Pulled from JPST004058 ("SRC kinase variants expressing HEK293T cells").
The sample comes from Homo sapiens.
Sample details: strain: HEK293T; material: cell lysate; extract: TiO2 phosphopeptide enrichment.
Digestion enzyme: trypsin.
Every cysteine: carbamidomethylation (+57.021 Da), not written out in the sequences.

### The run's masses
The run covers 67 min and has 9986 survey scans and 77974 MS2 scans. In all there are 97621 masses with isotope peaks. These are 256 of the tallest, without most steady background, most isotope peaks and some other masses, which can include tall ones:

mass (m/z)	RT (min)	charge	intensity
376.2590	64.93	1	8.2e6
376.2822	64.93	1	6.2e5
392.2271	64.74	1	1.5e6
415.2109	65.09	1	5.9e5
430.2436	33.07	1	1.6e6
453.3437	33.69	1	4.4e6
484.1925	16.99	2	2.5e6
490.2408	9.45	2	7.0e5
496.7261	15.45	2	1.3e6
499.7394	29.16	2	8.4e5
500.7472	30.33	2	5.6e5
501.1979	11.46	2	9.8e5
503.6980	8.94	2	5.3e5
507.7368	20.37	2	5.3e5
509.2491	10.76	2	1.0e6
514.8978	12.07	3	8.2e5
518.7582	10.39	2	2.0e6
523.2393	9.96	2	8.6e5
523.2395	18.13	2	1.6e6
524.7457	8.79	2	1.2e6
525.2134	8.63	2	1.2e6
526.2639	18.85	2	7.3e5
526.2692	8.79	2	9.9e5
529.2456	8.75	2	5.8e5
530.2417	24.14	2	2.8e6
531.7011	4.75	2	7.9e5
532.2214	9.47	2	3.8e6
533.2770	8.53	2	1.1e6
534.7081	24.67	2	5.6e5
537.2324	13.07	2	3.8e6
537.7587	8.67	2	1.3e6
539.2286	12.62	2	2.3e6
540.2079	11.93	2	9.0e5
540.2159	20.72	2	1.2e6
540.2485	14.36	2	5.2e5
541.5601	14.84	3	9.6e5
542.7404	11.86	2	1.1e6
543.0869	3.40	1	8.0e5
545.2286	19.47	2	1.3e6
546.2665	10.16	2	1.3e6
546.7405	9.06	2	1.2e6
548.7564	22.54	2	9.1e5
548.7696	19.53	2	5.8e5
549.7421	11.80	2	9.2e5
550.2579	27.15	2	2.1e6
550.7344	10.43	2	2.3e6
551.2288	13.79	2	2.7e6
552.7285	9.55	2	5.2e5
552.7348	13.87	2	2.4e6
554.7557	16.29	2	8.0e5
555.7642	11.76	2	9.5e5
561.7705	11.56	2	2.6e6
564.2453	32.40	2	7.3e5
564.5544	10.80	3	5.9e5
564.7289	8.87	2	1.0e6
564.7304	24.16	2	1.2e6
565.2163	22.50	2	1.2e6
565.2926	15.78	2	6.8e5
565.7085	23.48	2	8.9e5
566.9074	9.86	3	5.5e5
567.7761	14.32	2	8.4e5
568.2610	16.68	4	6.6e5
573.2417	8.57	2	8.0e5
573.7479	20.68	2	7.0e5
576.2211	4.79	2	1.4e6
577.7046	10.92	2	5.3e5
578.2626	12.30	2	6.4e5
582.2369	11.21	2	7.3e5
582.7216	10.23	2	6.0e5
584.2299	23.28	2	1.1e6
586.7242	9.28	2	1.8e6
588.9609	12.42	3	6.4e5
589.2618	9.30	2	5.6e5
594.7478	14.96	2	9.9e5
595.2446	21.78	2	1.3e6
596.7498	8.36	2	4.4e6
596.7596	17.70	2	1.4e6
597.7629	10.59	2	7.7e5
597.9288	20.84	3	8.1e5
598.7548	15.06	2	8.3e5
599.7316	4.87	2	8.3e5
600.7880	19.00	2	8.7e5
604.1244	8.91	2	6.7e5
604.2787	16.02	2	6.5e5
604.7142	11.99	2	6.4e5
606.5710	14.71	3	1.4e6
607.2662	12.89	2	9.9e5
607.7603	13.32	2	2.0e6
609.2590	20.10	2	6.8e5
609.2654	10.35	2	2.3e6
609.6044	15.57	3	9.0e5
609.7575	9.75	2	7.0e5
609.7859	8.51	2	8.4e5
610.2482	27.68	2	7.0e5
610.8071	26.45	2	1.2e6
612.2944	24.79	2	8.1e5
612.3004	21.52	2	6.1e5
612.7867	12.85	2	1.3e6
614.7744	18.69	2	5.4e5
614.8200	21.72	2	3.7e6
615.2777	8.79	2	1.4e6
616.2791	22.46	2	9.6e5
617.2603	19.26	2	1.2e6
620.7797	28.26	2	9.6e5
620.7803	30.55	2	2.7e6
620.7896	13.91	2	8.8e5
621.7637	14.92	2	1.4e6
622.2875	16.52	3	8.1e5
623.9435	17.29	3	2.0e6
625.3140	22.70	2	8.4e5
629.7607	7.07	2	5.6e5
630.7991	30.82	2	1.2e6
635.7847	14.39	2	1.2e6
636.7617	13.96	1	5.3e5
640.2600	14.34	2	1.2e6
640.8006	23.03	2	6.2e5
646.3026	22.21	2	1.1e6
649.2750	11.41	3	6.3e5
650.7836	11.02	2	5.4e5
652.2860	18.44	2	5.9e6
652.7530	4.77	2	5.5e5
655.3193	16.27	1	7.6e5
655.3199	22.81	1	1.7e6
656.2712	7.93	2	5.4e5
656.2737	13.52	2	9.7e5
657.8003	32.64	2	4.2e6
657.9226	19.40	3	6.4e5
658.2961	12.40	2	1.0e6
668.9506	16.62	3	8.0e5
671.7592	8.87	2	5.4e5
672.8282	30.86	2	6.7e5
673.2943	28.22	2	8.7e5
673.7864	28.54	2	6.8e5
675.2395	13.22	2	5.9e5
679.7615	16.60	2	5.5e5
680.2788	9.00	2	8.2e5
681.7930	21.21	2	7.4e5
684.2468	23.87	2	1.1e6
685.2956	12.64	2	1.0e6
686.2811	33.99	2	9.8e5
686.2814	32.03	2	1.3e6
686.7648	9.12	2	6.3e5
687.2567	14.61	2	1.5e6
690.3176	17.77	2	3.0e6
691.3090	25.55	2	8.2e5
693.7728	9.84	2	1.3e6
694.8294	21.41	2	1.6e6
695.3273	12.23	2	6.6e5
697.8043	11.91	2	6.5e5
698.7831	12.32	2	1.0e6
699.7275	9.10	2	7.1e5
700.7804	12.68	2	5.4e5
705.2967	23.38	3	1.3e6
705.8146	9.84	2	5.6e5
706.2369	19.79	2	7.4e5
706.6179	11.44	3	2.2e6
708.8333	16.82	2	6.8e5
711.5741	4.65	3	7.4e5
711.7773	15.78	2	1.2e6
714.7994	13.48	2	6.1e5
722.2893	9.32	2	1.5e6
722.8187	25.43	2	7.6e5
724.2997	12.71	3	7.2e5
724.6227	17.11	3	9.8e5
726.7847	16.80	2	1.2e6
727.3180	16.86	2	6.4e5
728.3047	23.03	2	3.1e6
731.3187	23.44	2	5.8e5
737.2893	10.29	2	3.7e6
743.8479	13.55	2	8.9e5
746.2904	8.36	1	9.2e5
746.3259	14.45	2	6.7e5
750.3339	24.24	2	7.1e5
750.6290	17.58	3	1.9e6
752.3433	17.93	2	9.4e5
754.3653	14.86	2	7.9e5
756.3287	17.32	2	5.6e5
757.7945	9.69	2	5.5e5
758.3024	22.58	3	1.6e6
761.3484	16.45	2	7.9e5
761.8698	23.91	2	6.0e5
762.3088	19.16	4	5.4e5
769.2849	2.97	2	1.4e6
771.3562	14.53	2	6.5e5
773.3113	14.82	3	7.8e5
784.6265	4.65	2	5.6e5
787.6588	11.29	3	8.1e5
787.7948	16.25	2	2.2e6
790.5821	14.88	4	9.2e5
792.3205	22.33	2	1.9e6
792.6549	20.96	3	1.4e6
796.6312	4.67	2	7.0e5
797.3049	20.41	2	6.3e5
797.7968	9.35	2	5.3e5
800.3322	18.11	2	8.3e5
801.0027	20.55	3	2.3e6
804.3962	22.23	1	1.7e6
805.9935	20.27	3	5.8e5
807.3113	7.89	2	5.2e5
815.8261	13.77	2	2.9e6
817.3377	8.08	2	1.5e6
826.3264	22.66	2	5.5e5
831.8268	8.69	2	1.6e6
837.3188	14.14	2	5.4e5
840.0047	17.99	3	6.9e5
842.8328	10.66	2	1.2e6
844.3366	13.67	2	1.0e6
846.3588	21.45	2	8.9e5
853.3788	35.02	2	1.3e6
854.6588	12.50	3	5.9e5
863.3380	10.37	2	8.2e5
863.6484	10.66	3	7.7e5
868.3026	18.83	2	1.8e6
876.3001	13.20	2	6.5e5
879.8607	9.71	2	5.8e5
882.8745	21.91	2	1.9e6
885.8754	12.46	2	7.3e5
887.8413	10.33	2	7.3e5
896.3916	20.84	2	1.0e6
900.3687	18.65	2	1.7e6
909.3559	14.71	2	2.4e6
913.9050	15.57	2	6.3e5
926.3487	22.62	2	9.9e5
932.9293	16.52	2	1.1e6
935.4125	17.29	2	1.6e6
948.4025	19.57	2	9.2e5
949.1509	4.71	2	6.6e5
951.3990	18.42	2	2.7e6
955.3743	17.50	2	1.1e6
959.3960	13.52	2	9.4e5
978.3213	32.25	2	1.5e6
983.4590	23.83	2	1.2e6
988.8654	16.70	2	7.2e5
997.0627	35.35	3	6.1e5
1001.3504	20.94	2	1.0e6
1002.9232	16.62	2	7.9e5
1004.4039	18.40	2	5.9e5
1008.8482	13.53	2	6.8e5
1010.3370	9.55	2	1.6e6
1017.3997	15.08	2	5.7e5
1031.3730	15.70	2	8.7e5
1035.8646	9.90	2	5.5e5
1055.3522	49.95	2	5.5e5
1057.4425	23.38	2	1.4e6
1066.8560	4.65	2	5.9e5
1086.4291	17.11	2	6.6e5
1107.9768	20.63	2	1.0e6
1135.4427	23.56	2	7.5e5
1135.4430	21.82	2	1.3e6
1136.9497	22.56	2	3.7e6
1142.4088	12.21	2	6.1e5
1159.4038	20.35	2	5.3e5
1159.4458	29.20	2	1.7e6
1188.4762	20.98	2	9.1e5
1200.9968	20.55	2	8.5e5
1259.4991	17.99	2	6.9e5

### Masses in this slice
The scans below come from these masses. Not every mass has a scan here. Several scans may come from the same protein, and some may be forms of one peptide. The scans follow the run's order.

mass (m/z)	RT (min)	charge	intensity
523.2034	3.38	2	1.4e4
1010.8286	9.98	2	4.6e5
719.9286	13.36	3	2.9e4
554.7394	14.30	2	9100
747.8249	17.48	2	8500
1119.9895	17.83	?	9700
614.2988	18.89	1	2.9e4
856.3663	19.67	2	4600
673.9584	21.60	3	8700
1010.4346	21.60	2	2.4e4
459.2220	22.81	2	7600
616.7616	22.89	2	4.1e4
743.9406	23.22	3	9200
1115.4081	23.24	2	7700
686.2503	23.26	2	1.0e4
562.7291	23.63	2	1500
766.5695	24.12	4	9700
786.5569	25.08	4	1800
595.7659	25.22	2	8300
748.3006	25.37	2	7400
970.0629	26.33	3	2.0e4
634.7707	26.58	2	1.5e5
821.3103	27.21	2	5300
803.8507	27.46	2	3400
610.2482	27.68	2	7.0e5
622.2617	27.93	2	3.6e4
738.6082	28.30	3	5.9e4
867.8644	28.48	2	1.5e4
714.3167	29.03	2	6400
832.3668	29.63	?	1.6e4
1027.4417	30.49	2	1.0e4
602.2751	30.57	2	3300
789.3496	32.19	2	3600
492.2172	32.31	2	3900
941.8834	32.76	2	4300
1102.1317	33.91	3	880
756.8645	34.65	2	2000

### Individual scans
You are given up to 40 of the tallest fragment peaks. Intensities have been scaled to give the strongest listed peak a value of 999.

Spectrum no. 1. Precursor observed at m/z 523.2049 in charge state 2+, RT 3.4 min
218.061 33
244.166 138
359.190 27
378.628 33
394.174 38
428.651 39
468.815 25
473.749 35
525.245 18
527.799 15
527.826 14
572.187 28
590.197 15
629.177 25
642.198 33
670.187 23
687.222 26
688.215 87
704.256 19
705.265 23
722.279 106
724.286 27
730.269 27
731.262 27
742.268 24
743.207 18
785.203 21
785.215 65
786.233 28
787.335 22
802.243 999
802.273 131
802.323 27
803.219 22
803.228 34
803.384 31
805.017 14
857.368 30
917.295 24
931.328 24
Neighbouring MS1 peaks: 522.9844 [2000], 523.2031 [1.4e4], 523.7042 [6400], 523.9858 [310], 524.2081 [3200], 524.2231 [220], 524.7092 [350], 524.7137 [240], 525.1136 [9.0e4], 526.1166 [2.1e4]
Ions assigned: 244.166 (y2); 359.190 (y3); 572.187 (b4); 687.222 (b5); 802.243 (b6); 670.187 (b5-NH3); 785.215 (b6-NH3)
First choice: RGDY[Phospho]DDPK (0.90)
From: General transcription factor 3C polypeptide 1 (GTF3C1, Q12789)

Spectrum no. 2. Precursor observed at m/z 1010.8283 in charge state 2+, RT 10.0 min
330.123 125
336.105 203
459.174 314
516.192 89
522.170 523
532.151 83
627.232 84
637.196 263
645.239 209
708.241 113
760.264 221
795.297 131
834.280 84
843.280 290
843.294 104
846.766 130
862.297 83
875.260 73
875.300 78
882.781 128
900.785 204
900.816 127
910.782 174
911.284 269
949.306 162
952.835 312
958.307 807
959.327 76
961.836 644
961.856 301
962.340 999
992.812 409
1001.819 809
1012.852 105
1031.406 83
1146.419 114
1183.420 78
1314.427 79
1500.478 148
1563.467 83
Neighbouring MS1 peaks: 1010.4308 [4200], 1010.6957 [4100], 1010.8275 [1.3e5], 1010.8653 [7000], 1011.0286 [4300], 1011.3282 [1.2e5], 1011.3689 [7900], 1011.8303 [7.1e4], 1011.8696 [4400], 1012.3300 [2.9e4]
Ions assigned: none made
First choice: no confident match

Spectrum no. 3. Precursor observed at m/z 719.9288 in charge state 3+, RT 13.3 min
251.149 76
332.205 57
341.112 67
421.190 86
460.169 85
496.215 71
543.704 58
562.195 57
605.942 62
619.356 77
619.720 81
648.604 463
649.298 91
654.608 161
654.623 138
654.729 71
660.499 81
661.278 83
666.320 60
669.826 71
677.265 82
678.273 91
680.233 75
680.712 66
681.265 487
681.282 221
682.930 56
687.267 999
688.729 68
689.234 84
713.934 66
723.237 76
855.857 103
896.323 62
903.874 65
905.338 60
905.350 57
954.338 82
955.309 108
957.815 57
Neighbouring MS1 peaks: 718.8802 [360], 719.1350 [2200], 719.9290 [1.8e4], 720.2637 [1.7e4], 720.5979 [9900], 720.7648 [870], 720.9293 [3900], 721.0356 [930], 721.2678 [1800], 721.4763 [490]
Ions assigned: 677.265 (y5); 562.195 (y9 2+); 619.720 (y10 2+); 251.149 (b2); 666.320 (b6); 957.815 (b16 2+); 905.338 (y16-H3PO4 2+); 332.205 (b3-H2O); 649.298 (b6-NH3); 687.267 (p-H3PO4 3+); 713.934 (p-H2O 3+)
First choice: HIVSNDSS[Phospho]DSDDES[Phospho]HEPK (0.30); alternatively HIVSNDS[Phospho]SDSDDES[Phospho]HEPK (0.25); alternatively HIVSNDSS[Phospho]DS[Phospho]DDESHEPK (0.10); alternatively HIVSNDS[Phospho]SDS[Phospho]DDESHEPK (0.10)
From: Cytosolic phospholipase A2 (PLA2G4A, P47712), if the peptide is right

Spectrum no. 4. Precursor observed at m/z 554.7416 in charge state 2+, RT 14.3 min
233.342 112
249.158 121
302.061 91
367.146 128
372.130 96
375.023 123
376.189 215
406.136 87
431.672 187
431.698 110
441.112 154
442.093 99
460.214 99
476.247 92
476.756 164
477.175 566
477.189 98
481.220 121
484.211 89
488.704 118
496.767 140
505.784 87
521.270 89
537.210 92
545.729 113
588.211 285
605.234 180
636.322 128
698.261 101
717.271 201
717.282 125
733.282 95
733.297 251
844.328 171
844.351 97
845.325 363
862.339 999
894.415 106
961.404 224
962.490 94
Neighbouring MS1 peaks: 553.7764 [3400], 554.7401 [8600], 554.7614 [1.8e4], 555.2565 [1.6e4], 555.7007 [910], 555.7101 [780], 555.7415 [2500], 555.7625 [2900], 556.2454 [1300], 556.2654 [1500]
Ions assigned: 477.175 (y3); 605.234 (y4); 733.297 (y5); 367.146 (y5 2+); 862.339 (y6); 431.672 (y6 2+); 961.404 (y7); 376.189 (b3); 372.130 (y2-H2O); 588.211 (y4-NH3); 844.328 (y6-H2O); 545.729 (p-H2O 2+)
First choice: FVEQQSY[Phospho]K (0.99)
From: Protein SCAF11 (SCAF11, Q99590)

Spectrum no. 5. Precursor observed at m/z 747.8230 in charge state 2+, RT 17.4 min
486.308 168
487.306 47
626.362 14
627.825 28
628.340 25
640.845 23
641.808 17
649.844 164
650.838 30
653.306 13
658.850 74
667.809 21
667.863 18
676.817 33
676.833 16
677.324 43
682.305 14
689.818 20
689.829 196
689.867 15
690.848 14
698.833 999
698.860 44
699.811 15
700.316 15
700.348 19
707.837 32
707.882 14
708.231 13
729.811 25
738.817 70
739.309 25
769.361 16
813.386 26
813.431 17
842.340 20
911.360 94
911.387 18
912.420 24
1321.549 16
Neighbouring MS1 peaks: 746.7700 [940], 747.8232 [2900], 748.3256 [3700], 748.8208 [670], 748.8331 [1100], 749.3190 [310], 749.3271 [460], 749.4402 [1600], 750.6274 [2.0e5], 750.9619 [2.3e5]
Ions assigned: 486.308 (y4); 653.306 (y5); 912.420 (y8); 842.340 (b8); 626.362 (y6-H3PO4); 911.360 (b9-H3PO4); 698.833 (p-H3PO4 2+); 738.817 (p-H2O 2+); 739.309 (p-NH3 2+)
First choice: RS[Phospho]ATSTSAS[Phospho]PTLR (0.45); alternatively RSATS[Phospho]TSAS[Phospho]PTLR (0.25); alternatively RSAT[Phospho]STSAS[Phospho]PTLR (0.10)
From: Auxilin (DNAJC6, O75061)

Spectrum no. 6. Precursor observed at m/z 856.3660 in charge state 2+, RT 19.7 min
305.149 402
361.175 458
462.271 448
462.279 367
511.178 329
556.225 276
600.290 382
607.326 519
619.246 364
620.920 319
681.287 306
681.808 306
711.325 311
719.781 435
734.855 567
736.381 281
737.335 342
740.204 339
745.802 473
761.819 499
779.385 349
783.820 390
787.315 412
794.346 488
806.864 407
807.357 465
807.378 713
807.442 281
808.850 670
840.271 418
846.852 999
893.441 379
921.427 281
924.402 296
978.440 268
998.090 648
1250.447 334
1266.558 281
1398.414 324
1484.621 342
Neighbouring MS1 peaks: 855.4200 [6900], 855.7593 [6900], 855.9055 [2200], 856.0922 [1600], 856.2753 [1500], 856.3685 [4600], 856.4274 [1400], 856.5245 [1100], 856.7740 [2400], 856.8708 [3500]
Ions assigned: 619.246 (y5); 1250.447 (y12); 462.271 (b4); 921.427 (b9); 978.440 (b10); 745.802 (b14-H2O 2+); 807.378 (p-H3PO4 2+)
First choice: KFSVSGEGEGDATY[Phospho]GK (0.45)
From: Green fluorescent protein (GFP, P42212, Aequorea victoria), if the peptide is right

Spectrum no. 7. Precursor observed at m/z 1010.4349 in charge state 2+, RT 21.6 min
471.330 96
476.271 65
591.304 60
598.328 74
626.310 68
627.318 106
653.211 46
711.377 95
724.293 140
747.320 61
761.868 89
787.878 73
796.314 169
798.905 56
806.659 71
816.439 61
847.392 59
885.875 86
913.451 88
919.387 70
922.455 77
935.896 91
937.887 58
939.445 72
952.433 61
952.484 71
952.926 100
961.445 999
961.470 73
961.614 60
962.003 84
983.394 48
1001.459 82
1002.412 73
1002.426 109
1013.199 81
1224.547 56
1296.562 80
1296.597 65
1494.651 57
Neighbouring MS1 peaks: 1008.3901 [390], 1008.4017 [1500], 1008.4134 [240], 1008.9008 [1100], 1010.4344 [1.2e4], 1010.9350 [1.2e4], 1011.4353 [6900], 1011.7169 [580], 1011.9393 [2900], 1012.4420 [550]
Ions assigned: 476.271 (y4); 591.304 (y5); 816.439 (y7); 1296.562 (y11); 796.314 (y13 2+); 724.293 (b6); 747.320 (y13-H3PO4 2+); 847.392 (y15-H3PO4 2+); 626.310 (b6-H3PO4); 939.445 (b9-H3PO4); 961.445 (p-H3PO4 2+)
First choice: VETVS[Phospho]QPSES[Phospho]PKDTIDK (0.85); alternatively VETVS[Phospho]QPS[Phospho]ESPKDTIDK (0.05)
From: Protein SCAF11 (SCAF11, Q99590)

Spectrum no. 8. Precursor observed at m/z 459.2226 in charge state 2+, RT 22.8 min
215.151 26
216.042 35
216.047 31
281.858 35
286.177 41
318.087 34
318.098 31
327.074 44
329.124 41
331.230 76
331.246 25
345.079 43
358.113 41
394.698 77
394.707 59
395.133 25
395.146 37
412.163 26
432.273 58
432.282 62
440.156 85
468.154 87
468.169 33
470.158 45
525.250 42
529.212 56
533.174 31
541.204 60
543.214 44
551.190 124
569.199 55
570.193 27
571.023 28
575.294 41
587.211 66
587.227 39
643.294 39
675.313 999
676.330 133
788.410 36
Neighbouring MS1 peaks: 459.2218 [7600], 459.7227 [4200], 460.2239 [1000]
Ions assigned: 331.230 (y3); 432.282 (y4); 675.313 (y5); 788.410 (y6); 394.698 (y6 2+); 587.211 (b4); 468.154 (b3-H2O); 569.199 (b4-H2O); 286.177 (int(TLA)); 216.042 (immonium Y(ph))
First choice: EIY[Phospho]TLAK (0.98)
From: tRNA:m(4)X modification enzyme TRM13 homolog (TRMT13, Q9NUP7)

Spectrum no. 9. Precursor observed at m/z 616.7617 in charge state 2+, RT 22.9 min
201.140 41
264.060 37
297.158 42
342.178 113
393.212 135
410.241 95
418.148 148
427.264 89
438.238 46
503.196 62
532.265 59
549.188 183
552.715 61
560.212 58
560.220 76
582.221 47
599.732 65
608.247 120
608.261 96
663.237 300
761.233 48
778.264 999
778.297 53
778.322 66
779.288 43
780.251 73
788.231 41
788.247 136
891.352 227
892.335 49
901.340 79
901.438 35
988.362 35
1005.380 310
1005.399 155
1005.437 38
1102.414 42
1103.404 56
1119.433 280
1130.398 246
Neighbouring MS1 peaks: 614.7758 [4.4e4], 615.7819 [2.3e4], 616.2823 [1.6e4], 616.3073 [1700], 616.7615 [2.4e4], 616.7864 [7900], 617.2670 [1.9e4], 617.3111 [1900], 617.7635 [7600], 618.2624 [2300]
Ions assigned: 418.148 (y2); 549.188 (y3); 663.237 (y4); 778.264 (y5); 891.352 (y6); 1005.380 (y7); 503.196 (y7 2+); 1119.433 (y8); 560.220 (y8 2+); 342.178 (b3); 761.233 (y5-NH3); 988.362 (y7-NH3); 1102.414 (y8-NH3); 438.238 (b4-NH3); 608.247 (p-NH3 2+)
First choice: INNIDNMY[Phospho]R (0.99)
From: tRNA (guanine(37)-N(1))-methyltransferase (TRMT5, Q32P41)

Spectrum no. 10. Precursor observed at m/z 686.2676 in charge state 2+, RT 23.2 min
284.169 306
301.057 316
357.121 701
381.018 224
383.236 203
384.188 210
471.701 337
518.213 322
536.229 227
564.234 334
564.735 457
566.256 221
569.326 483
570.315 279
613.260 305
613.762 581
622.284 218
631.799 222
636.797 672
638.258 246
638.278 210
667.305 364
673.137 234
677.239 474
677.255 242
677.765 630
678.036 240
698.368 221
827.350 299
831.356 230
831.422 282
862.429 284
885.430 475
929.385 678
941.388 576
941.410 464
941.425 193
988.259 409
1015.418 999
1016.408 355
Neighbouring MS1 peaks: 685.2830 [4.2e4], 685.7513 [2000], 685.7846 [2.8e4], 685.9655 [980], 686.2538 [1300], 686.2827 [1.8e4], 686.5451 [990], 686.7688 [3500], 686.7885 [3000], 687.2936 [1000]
Ions assigned: 566.256 (y4); 667.305 (y5); 1015.418 (y8); 357.121 (b2)
First choice: IY[Phospho]STCTDFER (0.90)
From: Auxilin (DNAJC6, O75061)

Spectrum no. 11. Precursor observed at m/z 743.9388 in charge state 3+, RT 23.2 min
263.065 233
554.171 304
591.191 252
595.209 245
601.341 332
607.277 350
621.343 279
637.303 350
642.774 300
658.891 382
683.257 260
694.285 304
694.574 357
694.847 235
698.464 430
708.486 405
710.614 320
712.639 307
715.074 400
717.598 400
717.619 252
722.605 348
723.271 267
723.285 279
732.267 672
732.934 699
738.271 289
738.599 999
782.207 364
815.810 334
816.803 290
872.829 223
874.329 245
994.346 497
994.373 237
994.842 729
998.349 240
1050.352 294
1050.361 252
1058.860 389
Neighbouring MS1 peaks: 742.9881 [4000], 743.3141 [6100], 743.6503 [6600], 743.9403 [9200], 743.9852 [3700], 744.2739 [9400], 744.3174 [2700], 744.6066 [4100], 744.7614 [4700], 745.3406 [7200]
Ions assigned: 694.285 (y11 2+); 815.810 (y12 2+); 872.829 (y13 2+); 994.346 (y14 2+); 1058.860 (y15 2+); 591.191 (b8 2+); 1050.352 (y15-NH3 2+); 722.605 (p-CH4SO 3+); 738.271 (p-NH3 3+); 994.842 (y14 2+ isotope)
First choice: LEY[Phospho]NY[Phospho]NSHNVY[Phospho]IM[Oxidation]ADK (0.85)
From: Green fluorescent protein (GFP, P42212, Aequorea victoria)

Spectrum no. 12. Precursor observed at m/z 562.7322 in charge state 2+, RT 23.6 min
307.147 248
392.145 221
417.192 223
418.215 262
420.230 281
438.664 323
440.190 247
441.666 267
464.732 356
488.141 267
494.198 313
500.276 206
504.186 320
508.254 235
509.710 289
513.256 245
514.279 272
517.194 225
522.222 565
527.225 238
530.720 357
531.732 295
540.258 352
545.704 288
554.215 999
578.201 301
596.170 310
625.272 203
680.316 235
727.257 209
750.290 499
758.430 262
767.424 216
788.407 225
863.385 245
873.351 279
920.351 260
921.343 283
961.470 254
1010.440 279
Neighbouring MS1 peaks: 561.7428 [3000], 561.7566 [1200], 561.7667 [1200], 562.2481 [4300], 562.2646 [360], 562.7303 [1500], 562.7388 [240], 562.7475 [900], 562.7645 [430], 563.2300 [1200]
Ions assigned: 307.147 (y2); 420.230 (y3); 750.290 (y5); 863.385 (y6); 554.215 (p-NH3 2+)
First choice: M[Oxidation]NLY[Phospho]SLCK (0.80); alternatively M[Oxidation]NLYS[Phospho]LCK (0.15)
From: Serine/threonine-protein kinase Nek7 (NEK7, Q8TDX7)

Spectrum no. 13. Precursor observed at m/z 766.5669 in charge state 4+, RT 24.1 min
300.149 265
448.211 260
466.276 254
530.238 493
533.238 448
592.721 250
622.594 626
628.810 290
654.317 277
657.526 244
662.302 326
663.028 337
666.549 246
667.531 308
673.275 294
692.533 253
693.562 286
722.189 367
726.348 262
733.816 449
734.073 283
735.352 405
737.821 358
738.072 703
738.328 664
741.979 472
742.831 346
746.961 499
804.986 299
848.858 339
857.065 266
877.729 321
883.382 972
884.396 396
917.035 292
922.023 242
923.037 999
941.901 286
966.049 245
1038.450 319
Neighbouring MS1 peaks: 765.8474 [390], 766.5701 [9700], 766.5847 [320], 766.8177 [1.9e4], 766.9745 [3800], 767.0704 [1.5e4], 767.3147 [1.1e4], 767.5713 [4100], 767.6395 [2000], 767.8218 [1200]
Ions assigned: 628.810 (y11 2+); 848.858 (y15 2+); 941.901 (y17 2+); 922.023 (y26 3+); 654.317 (b7); 735.352 (y14-H3PO4 2+)
First choice: VAEPGAEATS[Phospho]STGEES[Phospho]GSEHPPAVPMHNK (0.15); alternatively VAEPGAEATS[Phospho]STGEESGS[Phospho]EHPPAVPMHNK (0.15); alternatively VAEPGAEAT[Phospho]SSTGEES[Phospho]GSEHPPAVPMHNK (0.10); alternatively VAEPGAEAT[Phospho]SSTGEESGS[Phospho]EHPPAVPMHNK (0.05)
From: Ribosomal RNA processing protein 1 homolog B (RRP1B, Q14684), if the peptide is right

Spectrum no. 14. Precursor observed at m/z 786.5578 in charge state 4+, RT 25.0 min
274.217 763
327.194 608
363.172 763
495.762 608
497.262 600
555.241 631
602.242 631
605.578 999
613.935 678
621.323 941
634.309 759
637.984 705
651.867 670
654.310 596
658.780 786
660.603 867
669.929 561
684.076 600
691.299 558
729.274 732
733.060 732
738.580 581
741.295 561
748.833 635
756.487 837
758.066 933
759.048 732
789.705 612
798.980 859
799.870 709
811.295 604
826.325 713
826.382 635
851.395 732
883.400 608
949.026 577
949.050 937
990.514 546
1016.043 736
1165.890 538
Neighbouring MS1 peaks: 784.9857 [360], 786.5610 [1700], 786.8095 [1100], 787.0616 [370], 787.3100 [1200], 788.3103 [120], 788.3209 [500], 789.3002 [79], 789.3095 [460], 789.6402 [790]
Ions assigned: none made
First choice: unassigned

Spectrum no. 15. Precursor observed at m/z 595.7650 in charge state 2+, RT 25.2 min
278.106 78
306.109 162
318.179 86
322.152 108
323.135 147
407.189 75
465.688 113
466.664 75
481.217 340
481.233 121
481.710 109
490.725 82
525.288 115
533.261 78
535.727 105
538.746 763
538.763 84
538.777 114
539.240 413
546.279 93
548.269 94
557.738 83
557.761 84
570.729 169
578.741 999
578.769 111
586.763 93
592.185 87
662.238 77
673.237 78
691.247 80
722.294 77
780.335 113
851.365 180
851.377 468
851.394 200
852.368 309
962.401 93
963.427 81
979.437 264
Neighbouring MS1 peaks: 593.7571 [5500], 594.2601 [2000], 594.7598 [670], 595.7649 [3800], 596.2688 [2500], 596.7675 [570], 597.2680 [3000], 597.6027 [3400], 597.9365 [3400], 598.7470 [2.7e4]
Ions assigned: 780.335 (y5); 851.365 (y6); 979.437 (y7); 538.746 (y8 2+); 407.189 (y3-NH3); 962.401 (y7-NH3); 481.710 (y7-NH3 2+); 322.152 (b3-H2O); 323.135 (b3-NH3); 586.763 (p-H2O 2+)
First choice: NPQAY[Phospho]LNYK (0.75); alternatively NPQAYLNY[Phospho]K (0.20)
From: General transcription factor 3C polypeptide 1 (GTF3C1, Q12789)

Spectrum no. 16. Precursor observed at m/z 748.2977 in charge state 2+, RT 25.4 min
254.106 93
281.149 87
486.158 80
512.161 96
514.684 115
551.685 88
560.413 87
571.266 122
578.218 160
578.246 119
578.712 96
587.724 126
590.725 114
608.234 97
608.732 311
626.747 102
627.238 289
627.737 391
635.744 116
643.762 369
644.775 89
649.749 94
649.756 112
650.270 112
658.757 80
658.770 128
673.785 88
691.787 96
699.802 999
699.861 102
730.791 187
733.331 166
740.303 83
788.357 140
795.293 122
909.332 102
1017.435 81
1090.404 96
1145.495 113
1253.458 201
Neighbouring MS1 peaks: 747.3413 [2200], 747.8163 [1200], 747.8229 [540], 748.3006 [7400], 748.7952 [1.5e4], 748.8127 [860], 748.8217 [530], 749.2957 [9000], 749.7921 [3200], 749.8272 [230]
Ions assigned: 281.149 (y2); 733.331 (y6); 1090.404 (y8); 1253.458 (y9); 627.238 (y9 2+); 608.234 (b9 2+); 627.737 (y9 2+ isotope)
First choice: LEYNY[Phospho]NSHNVY (0.50); alternatively LEY[Phospho]NYNSHNVY (0.05)
From: Green fluorescent protein (GFP, P42212, Aequorea victoria), if the peptide is right

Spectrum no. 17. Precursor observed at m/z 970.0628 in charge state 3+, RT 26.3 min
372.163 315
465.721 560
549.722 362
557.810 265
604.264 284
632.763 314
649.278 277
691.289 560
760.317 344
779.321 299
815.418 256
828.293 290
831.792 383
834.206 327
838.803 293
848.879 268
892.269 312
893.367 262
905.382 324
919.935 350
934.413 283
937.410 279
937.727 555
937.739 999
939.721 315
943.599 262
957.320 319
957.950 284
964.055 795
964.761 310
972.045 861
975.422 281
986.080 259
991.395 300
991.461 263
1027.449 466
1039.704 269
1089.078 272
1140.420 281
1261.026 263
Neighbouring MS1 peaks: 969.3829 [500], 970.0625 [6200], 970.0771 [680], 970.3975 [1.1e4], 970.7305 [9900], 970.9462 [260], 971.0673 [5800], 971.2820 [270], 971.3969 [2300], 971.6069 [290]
Ions assigned: 465.721 (y8 2+); 649.278 (y11 2+); 604.264 (b6); 691.289 (b7); 760.317 (b8-H2O); 937.410 (p-H3PO4 3+); 964.055 (p-H2O 3+)
First choice: VDSSTNSSPS[Phospho]PQQSESLS[Phospho]PAHTSDFR (0.10); alternatively VDSSTNSS[Phospho]PSPQQSESLS[Phospho]PAHTSDFR (0.10); alternatively VDSSTNSSPS[Phospho]PQQSES[Phospho]LSPAHTSDFR (0.05); alternatively VDSSTNSS[Phospho]PSPQQSES[Phospho]LSPAHTSDFR (0.05)
From: B-cell CLL/lymphoma 7 protein family member B (BCL7B, Q9BQE9), if the peptide is right

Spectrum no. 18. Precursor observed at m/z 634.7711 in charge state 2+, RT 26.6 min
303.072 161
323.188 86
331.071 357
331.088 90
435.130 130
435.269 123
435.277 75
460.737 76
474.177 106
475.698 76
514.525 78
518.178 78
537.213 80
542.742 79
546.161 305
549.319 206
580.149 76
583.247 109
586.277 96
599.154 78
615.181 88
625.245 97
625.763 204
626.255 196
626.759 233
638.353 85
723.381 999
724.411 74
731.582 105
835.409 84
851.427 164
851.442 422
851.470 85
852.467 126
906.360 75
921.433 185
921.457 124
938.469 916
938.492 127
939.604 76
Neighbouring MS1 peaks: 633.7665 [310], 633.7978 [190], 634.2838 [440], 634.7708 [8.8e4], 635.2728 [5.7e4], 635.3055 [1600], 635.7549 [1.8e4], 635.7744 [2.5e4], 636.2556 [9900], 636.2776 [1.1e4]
Ions assigned: 435.269 (y3); 549.319 (y4); 723.381 (y6); 851.442 (y7); 938.469 (y8); 331.071 (b2); 546.161 (b4); 921.433 (y8-NH3); 460.737 (y8-H2O 2+); 615.181 (b5-H2O); 303.072 (a2); 625.763 (p-H2O 2+); 626.255 (p-NH3 2+); 626.759 (p-NH3 2+ isotope)
First choice: SY[Phospho]SQSSNLFR (0.98)
From: Zinc finger protein 24 (ZNF24, P17028)

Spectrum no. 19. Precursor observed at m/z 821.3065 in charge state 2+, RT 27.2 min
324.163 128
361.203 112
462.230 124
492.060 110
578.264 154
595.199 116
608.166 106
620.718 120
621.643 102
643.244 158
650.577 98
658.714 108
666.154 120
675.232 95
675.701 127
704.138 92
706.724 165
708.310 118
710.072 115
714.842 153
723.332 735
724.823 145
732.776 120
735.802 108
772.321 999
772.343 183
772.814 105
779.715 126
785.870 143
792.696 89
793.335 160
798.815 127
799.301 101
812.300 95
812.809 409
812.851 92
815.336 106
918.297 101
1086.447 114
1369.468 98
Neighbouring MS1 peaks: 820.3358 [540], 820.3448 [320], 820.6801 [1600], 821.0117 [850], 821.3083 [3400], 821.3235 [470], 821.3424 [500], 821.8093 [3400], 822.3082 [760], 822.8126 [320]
Ions assigned: 462.230 (y3); 793.335 (y6); 1369.468 (y10); 918.297 (b8-H2O); 675.232 (b11-NH3 2+); 772.321 (p-H3PO4 2+); 812.300 (p-H2O 2+); 812.809 (p-NH3 2+)
First choice: KGSS[Phospho]T[Phospho]DISEDWEK (0.35); alternatively KGS[Phospho]S[Phospho]TDISEDWEK (0.30); alternatively KGS[Phospho]ST[Phospho]DISEDWEK (0.20)
From: BSD domain-containing protein 1 (BSDC1, Q9NW68)

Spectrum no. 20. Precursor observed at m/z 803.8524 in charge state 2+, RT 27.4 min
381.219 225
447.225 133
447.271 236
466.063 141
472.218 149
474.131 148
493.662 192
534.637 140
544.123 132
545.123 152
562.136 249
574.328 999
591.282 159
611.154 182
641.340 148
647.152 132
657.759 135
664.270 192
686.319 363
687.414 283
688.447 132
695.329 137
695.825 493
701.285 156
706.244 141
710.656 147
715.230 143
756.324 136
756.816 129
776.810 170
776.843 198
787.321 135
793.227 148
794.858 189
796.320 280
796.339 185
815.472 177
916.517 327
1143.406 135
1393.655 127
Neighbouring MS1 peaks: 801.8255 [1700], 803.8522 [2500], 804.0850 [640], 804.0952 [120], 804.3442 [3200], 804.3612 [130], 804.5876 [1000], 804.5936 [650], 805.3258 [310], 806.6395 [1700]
Ions assigned: 574.328 (y5); 687.414 (y6); 815.472 (y7); 916.517 (y8); 695.329 (y11 2+); 562.136 (b4); 686.319 (y11-H2O 2+); 544.123 (b4-H2O); 1143.406 (b9-H2O)
First choice: GCTY[Phospho]ETQLQLSAR (0.98)
From: SH2 domain-containing protein 5 (SH2D5, Q6ZV89)

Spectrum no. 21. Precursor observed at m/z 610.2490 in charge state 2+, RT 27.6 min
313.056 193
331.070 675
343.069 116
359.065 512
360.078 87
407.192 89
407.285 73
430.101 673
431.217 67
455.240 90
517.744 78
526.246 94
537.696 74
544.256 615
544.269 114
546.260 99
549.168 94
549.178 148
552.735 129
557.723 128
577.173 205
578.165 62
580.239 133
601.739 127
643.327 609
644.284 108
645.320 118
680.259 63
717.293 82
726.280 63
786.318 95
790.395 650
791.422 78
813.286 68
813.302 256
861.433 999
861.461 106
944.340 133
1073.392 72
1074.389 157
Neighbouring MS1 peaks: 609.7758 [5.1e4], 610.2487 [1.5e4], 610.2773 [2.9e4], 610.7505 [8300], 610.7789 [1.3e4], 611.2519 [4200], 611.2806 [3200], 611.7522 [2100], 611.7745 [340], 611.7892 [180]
Ions assigned: 544.256 (y4); 643.327 (y5); 790.395 (y6); 861.433 (y7); 431.217 (y7 2+); 552.735 (y8 2+); 359.065 (b2); 430.101 (b3); 577.173 (b4); 813.302 (b6); 944.340 (b7); 1073.392 (b8); 526.246 (y4-H2O); 331.070 (a2); 549.178 (a4); 601.739 (p-NH3 2+); 455.240 (int(AFVH))
First choice: DY[Phospho]AFVHMEK (0.99)
From: RNA-binding protein 14 (RBM14, Q96PK6)

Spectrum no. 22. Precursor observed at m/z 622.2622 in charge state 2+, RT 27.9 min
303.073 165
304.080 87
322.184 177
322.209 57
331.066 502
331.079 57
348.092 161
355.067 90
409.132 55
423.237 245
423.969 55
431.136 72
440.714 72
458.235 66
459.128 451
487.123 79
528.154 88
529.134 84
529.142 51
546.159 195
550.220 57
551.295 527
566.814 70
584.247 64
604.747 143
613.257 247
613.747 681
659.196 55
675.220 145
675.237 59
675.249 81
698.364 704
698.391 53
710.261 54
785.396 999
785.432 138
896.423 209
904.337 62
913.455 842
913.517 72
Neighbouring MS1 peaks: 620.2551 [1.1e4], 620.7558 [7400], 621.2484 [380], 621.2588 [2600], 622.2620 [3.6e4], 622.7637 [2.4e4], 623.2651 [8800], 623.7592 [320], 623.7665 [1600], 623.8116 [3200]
Ions assigned: 322.184 (y2); 423.237 (y3); 551.295 (y4); 698.364 (y5); 785.396 (y6); 913.455 (y7); 331.066 (b2); 459.128 (b3); 546.159 (b4); 896.423 (y7-NH3); 528.154 (b4-H2O); 529.134 (b4-NH3); 675.220 (b5-H2O); 303.073 (a2); 431.136 (a3); 613.257 (p-H2O 2+); 613.747 (p-NH3 2+)
First choice: SY[Phospho]QSFQTFR (0.99)
From: General transcription factor 3C polypeptide 1 (GTF3C1, Q12789)

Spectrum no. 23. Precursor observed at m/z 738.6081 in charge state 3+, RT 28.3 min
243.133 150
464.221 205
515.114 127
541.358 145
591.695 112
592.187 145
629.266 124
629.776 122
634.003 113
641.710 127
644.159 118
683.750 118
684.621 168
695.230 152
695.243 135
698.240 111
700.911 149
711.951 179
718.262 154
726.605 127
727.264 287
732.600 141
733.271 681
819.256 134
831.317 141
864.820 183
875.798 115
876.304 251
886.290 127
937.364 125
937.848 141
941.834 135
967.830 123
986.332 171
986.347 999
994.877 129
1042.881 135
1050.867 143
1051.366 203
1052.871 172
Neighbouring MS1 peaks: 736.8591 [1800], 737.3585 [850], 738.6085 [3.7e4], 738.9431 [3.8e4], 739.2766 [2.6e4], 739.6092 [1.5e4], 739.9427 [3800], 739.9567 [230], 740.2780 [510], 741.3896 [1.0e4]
Ions assigned: 464.221 (y4); 629.266 (y10 2+); 864.820 (y13 2+); 986.347 (y14 2+); 1050.867 (y15 2+); 700.911 (y15 3+); 243.133 (b2); 819.256 (b11 2+); 875.798 (b12 2+); 967.830 (b14-H2O 2+); 732.600 (p-H2O 3+); 1051.366 (y15 2+ isotope)
First choice: LEY[Phospho]NY[Phospho]NSHNVY[Phospho]IMADK (0.50)
From: Green fluorescent protein (GFP, P42212, Aequorea victoria), if the peptide is right

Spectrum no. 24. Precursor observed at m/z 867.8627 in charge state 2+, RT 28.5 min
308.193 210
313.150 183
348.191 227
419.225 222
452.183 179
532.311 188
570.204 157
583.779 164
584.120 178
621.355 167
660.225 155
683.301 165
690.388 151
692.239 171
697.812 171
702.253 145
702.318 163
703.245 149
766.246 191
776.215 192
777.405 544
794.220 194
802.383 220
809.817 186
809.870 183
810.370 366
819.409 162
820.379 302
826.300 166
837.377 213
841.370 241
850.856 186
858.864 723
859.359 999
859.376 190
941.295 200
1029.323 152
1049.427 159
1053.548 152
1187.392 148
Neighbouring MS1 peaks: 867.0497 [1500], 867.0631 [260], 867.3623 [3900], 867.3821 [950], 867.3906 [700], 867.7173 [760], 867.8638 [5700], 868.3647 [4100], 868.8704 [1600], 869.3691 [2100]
Ions assigned: 348.191 (y4); 419.225 (y5); 532.311 (y6); 690.388 (y8); 777.405 (y9); 313.150 (b3); 794.220 (b7-NH3); 941.295 (b8-NH3); 858.864 (p-H2O 2+); 859.359 (p-NH3 2+)
First choice: QPSSDS[Phospho]EFSASLAGSGK (0.45); alternatively QPSS[Phospho]DSEFSASLAGSGK (0.30); alternatively QPS[Phospho]SDSEFSASLAGSGK (0.10)
From: Serine/threonine-protein kinase WNK3 (WNK3, Q9BYP7)

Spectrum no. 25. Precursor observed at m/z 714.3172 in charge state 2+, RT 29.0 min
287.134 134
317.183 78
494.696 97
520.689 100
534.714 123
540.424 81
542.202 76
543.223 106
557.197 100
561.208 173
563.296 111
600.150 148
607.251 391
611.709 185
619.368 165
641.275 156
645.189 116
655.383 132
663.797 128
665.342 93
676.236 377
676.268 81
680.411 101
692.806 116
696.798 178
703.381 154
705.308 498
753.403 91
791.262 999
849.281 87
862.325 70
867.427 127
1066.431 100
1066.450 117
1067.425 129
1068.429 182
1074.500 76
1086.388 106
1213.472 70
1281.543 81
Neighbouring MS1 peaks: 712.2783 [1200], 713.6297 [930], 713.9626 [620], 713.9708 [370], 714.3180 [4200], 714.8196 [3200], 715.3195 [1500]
Ions assigned: 561.208 (y4); 676.236 (y5); 791.262 (y6); 1066.431 (y8); 607.251 (y9 2+); 663.797 (y10 2+); 867.427 (b7); 641.275 (b10 2+); 619.368 (b5-H2O); 705.308 (p-H2O 2+)
First choice: TIFFKDDGNY[Phospho]K (0.99)
From: Green fluorescent protein (GFP, P42212, Aequorea victoria)

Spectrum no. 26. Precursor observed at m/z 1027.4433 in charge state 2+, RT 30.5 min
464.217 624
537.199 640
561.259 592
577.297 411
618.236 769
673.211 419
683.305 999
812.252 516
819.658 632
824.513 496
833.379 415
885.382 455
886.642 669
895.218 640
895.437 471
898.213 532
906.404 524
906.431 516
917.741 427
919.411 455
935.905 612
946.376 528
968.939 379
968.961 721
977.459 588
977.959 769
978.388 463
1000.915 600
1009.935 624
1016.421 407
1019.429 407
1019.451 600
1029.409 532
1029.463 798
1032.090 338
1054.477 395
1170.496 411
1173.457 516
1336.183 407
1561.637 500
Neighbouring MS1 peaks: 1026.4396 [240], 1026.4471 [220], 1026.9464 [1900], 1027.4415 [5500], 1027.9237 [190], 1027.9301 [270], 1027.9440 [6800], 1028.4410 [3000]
Ions assigned: 464.217 (y4); 577.297 (y5); 683.305 (b5)
First choice: LEYNYNS[Phospho]HNVYIMADK (0.40); alternatively LEYNYNSHNVY[Phospho]IMADK (0.15)
From: Green fluorescent protein (GFP, P42212, Aequorea victoria), if the peptide is right

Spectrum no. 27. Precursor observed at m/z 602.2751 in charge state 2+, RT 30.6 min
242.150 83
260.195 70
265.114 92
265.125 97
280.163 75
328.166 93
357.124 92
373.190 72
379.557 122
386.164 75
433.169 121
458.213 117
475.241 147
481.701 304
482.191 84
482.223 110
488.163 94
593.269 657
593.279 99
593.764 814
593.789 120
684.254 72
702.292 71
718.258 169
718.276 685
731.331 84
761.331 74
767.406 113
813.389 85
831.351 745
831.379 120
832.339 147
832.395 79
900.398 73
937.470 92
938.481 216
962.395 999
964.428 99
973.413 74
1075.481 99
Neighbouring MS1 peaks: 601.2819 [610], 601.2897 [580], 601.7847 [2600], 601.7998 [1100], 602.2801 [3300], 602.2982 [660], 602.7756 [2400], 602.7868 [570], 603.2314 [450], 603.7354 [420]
Ions assigned: 475.241 (y3); 718.276 (y4); 831.351 (y5); 962.395 (y6); 481.701 (y6 2+); 1075.481 (y7); 242.150 (b2); 373.190 (b3); 458.213 (y3-NH3); 593.269 (p-H2O 2+); 593.764 (p-NH3 2+); 357.124 (int(LY[Phospho])); 488.163 (int(MLY[Phospho]))
First choice: QLMLY[Phospho]YHR (0.98)
From: Cilia- and flagella-associated protein 298 (CFAP298, P57076)

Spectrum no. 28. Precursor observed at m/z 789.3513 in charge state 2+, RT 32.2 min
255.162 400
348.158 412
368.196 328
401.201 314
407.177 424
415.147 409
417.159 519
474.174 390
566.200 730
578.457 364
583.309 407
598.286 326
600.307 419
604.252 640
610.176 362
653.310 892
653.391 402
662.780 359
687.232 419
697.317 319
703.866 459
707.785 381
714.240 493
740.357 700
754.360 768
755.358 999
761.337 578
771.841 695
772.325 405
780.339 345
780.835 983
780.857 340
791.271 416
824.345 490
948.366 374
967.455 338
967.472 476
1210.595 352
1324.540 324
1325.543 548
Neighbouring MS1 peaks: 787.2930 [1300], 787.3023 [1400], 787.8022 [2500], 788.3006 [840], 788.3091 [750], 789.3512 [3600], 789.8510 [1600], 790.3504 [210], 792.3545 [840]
Ions assigned: 653.310 (y5); 754.360 (y6); 967.472 (y8); 1324.540 (y10); 662.780 (y10 2+); 368.196 (b4); 824.345 (b7); 740.357 (p-H3PO4 2+); 780.339 (p-H2O 2+); 780.835 (p-NH3 2+)
First choice: GPVNY[Phospho]NVTTEFEK (0.90)
From: GPALPP motifs-containing protein 1 (GPALPP1, Q8IXQ4)

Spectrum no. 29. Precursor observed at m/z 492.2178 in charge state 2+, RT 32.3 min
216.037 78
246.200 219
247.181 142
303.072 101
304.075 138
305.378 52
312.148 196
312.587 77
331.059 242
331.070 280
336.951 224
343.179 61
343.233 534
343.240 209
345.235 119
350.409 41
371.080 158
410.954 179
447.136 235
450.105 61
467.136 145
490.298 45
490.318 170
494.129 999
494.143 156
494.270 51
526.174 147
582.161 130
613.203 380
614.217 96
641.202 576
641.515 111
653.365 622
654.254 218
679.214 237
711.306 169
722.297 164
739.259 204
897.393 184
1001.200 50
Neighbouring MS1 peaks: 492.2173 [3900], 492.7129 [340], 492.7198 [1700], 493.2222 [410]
Ions assigned: 343.233 (y3); 490.298 (y4); 653.365 (y5); 331.070 (b2); 494.129 (b3); 641.202 (b4); 303.072 (a2); 613.203 (a4)
First choice: SY[Phospho]YFPVK (0.85)
From: Splicing factor 3B subunit 3 (SF3B3, Q15393)

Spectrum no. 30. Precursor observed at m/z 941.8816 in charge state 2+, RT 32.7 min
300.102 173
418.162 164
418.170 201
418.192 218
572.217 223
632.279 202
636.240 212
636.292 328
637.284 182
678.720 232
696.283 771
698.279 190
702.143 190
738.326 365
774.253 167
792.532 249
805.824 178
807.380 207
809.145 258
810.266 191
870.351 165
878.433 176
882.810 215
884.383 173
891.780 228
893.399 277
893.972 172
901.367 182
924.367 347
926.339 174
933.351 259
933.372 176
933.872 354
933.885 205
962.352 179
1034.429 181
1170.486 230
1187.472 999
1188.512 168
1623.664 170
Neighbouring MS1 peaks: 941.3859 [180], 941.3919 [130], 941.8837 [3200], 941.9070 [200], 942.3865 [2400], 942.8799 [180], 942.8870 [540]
Ions assigned: 1187.472 (y10); 418.170 (b4); 696.283 (b6); 637.284 (y5-H2O); 933.372 (p-NH3 2+); 933.872 (p-NH3 2+ isotope)
First choice: M[Oxidation]NGVMFPGNS[Phospho]PSYTER (0.25); alternatively M[Oxidation]NGVMFPGNSPS[Phospho]YTER (0.15); alternatively MNGVM[Oxidation]FPGNS[Phospho]PSYTER (0.10); alternatively M[Oxidation]NGVMFPGNSPSY[Phospho]TER (0.05)
From: Serine/threonine-protein phosphatase 4 regulatory subunit 2 (PPP4R2, Q9NY27), if the peptide is right

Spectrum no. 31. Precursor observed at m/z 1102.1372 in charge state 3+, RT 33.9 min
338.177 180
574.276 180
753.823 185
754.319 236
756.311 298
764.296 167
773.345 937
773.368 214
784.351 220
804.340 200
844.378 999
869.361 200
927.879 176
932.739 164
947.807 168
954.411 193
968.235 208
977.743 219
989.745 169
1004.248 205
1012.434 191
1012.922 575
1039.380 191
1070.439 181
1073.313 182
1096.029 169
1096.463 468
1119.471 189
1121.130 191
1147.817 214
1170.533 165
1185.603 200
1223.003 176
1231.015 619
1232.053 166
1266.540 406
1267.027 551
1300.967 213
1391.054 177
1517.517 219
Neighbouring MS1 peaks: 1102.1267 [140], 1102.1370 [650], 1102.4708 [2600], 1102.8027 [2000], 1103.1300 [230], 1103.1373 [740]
Ions assigned: 338.177 (y2); 869.361 (y12 2+); 1231.015 (y19 2+); 1266.540 (y20 2+); 773.345 (b7); 844.378 (b8); 954.411 (y14-H2O 2+); 756.311 (b7-NH3); 1096.463 (p-NH3 3+)
First choice: STEQQQAAPEPDPSTMTPQEQQQY[Phospho]WYR (0.40); alternatively STEQQQAAPEPDPSTMTPQEQQQYWY[Phospho]R (0.10); alternatively STEQQQAAPEPDPSTMT[Phospho]PQEQQQYWYR (0.10)
From: YLP motif-containing protein 1 (YLPM1, P49750), if the peptide is right

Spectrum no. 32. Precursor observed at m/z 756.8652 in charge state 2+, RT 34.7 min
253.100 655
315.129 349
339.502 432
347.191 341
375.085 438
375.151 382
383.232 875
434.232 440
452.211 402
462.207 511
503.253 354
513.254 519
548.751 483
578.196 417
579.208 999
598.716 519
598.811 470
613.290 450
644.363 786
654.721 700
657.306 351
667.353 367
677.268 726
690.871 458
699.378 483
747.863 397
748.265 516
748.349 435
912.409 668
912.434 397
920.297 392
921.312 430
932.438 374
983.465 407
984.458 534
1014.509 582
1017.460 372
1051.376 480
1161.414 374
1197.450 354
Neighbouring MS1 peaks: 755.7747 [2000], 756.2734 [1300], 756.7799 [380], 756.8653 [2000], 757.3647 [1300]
Ions assigned: 347.191 (y3); 644.363 (y6); 912.409 (y8); 613.290 (y11 2+); 1014.509 (y10-H3PO4); 383.232 (b4-H2O); 747.863 (p-H2O 2+); 748.349 (p-NH3 2+)
First choice: SLSLEATS[Phospho]PLSAEK (0.75); alternatively SLSLEAT[Phospho]SPLSAEK (0.15)
From: Partner and localizer of BRCA2 (PALB2, Q86YC2)

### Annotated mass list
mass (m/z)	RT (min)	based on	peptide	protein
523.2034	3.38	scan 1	RGDY[Phospho]DDPK	GTF3C1
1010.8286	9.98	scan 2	not assigned	-
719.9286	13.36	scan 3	HIVSNDSS[Phospho]DSDDES[Phospho]HEPK (only a guess)	PLA2G4A, if the peptide is right
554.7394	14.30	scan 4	FVEQQSY[Phospho]K	SCAF11
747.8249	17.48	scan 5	RS[Phospho]ATSTSAS[Phospho]PTLR (site uncertain)	DNAJC6
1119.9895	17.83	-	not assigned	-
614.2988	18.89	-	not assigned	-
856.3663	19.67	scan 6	KFSVSGEGEGDATY[Phospho]GK (only a guess)	GFP, if the peptide is right
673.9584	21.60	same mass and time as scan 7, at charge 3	VETVS[Phospho]QPSES[Phospho]PKDTIDK (site uncertain)	SCAF11
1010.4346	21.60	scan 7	VETVS[Phospho]QPSES[Phospho]PKDTIDK (site uncertain)	SCAF11
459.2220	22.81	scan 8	EIY[Phospho]TLAK	TRMT13
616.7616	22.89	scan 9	INNIDNMY[Phospho]R	TRMT5
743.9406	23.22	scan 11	LEY[Phospho]NY[Phospho]NSHNVY[Phospho]IM[Oxidation]ADK	GFP
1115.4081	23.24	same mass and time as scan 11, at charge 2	LEY[Phospho]NY[Phospho]NSHNVY[Phospho]IM[Oxidation]ADK	GFP
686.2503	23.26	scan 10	IY[Phospho]STCTDFER	DNAJC6
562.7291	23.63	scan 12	M[Oxidation]NLY[Phospho]SLCK (site uncertain)	NEK7
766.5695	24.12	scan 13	VAEPGAEATS[Phospho]STGEES[Phospho]GSEHPPAVPMHNK (only a guess)	RRP1B, if the peptide is right
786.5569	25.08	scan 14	not assigned	-
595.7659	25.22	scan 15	NPQAY[Phospho]LNYK (site uncertain)	GTF3C1
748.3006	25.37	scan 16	LEYNY[Phospho]NSHNVY (uncertain)	GFP, if the peptide is right
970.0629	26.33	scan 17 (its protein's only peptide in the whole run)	VDSSTNSSPS[Phospho]PQQSESLS[Phospho]PAHTSDFR (only a guess)	BCL7B, if the peptide is right (rests on one peptide)
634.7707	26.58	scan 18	SY[Phospho]SQSSNLFR	ZNF24
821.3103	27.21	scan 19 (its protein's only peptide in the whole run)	KGSS[Phospho]T[Phospho]DISEDWEK (site uncertain)	BSDC1 (rests on one peptide)
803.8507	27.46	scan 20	GCTY[Phospho]ETQLQLSAR	SH2D5
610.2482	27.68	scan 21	DY[Phospho]AFVHMEK	RBM14
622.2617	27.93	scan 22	SY[Phospho]QSFQTFR	GTF3C1
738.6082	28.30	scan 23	LEY[Phospho]NY[Phospho]NSHNVY[Phospho]IMADK (only a guess)	GFP, if the peptide is right
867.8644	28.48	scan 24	QPSSDS[Phospho]EFSASLAGSGK (site uncertain)	WNK3
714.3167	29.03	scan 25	TIFFKDDGNY[Phospho]K	GFP
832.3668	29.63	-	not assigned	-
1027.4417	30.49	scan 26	LEYNYNS[Phospho]HNVYIMADK (only a guess)	GFP, if the peptide is right
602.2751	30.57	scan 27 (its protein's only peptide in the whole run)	QLMLY[Phospho]YHR	CFAP298 (rests on one peptide)
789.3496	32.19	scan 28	GPVNY[Phospho]NVTTEFEK	GPALPP1
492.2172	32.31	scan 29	SY[Phospho]YFPVK	SF3B3
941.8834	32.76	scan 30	M[Oxidation]NGVMFPGNS[Phospho]PSYTER (only a guess)	PPP4R2, if the peptide is right
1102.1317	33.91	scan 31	STEQQQAAPEPDPSTMTPQEQQQY[Phospho]WYR (only a guess)	YLPM1, if the peptide is right
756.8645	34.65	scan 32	SLSLEATS[Phospho]PLSAEK (site uncertain)	PALB2

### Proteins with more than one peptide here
- Scans 1, 15 and 22: 3 peptides of General transcription factor 3C polypeptide 1 (GTF3C1, Q12789). These scans cover residues 1326-1334, 1354-1361 and 1446-1454 of its 2109 residues.
- Scans 4 and 7: 2 peptides of Protein SCAF11 (SCAF11, Q99590). These scans cover residues 767-783 and 1117-1124 of its 1463 residues.
- Scans 5 and 10: 2 peptides of Auxilin (DNAJC6, O75061). These scans cover residues 264-273 and 562-574 of its 913 residues.
- Scans 11 and 25: 2 peptides of Green fluorescent protein (GFP, P42212, Aequorea victoria). These scans cover residues 97-107 and 141-156 of its 238 residues. Scans 6, 16, 23 and 26 may belong here too.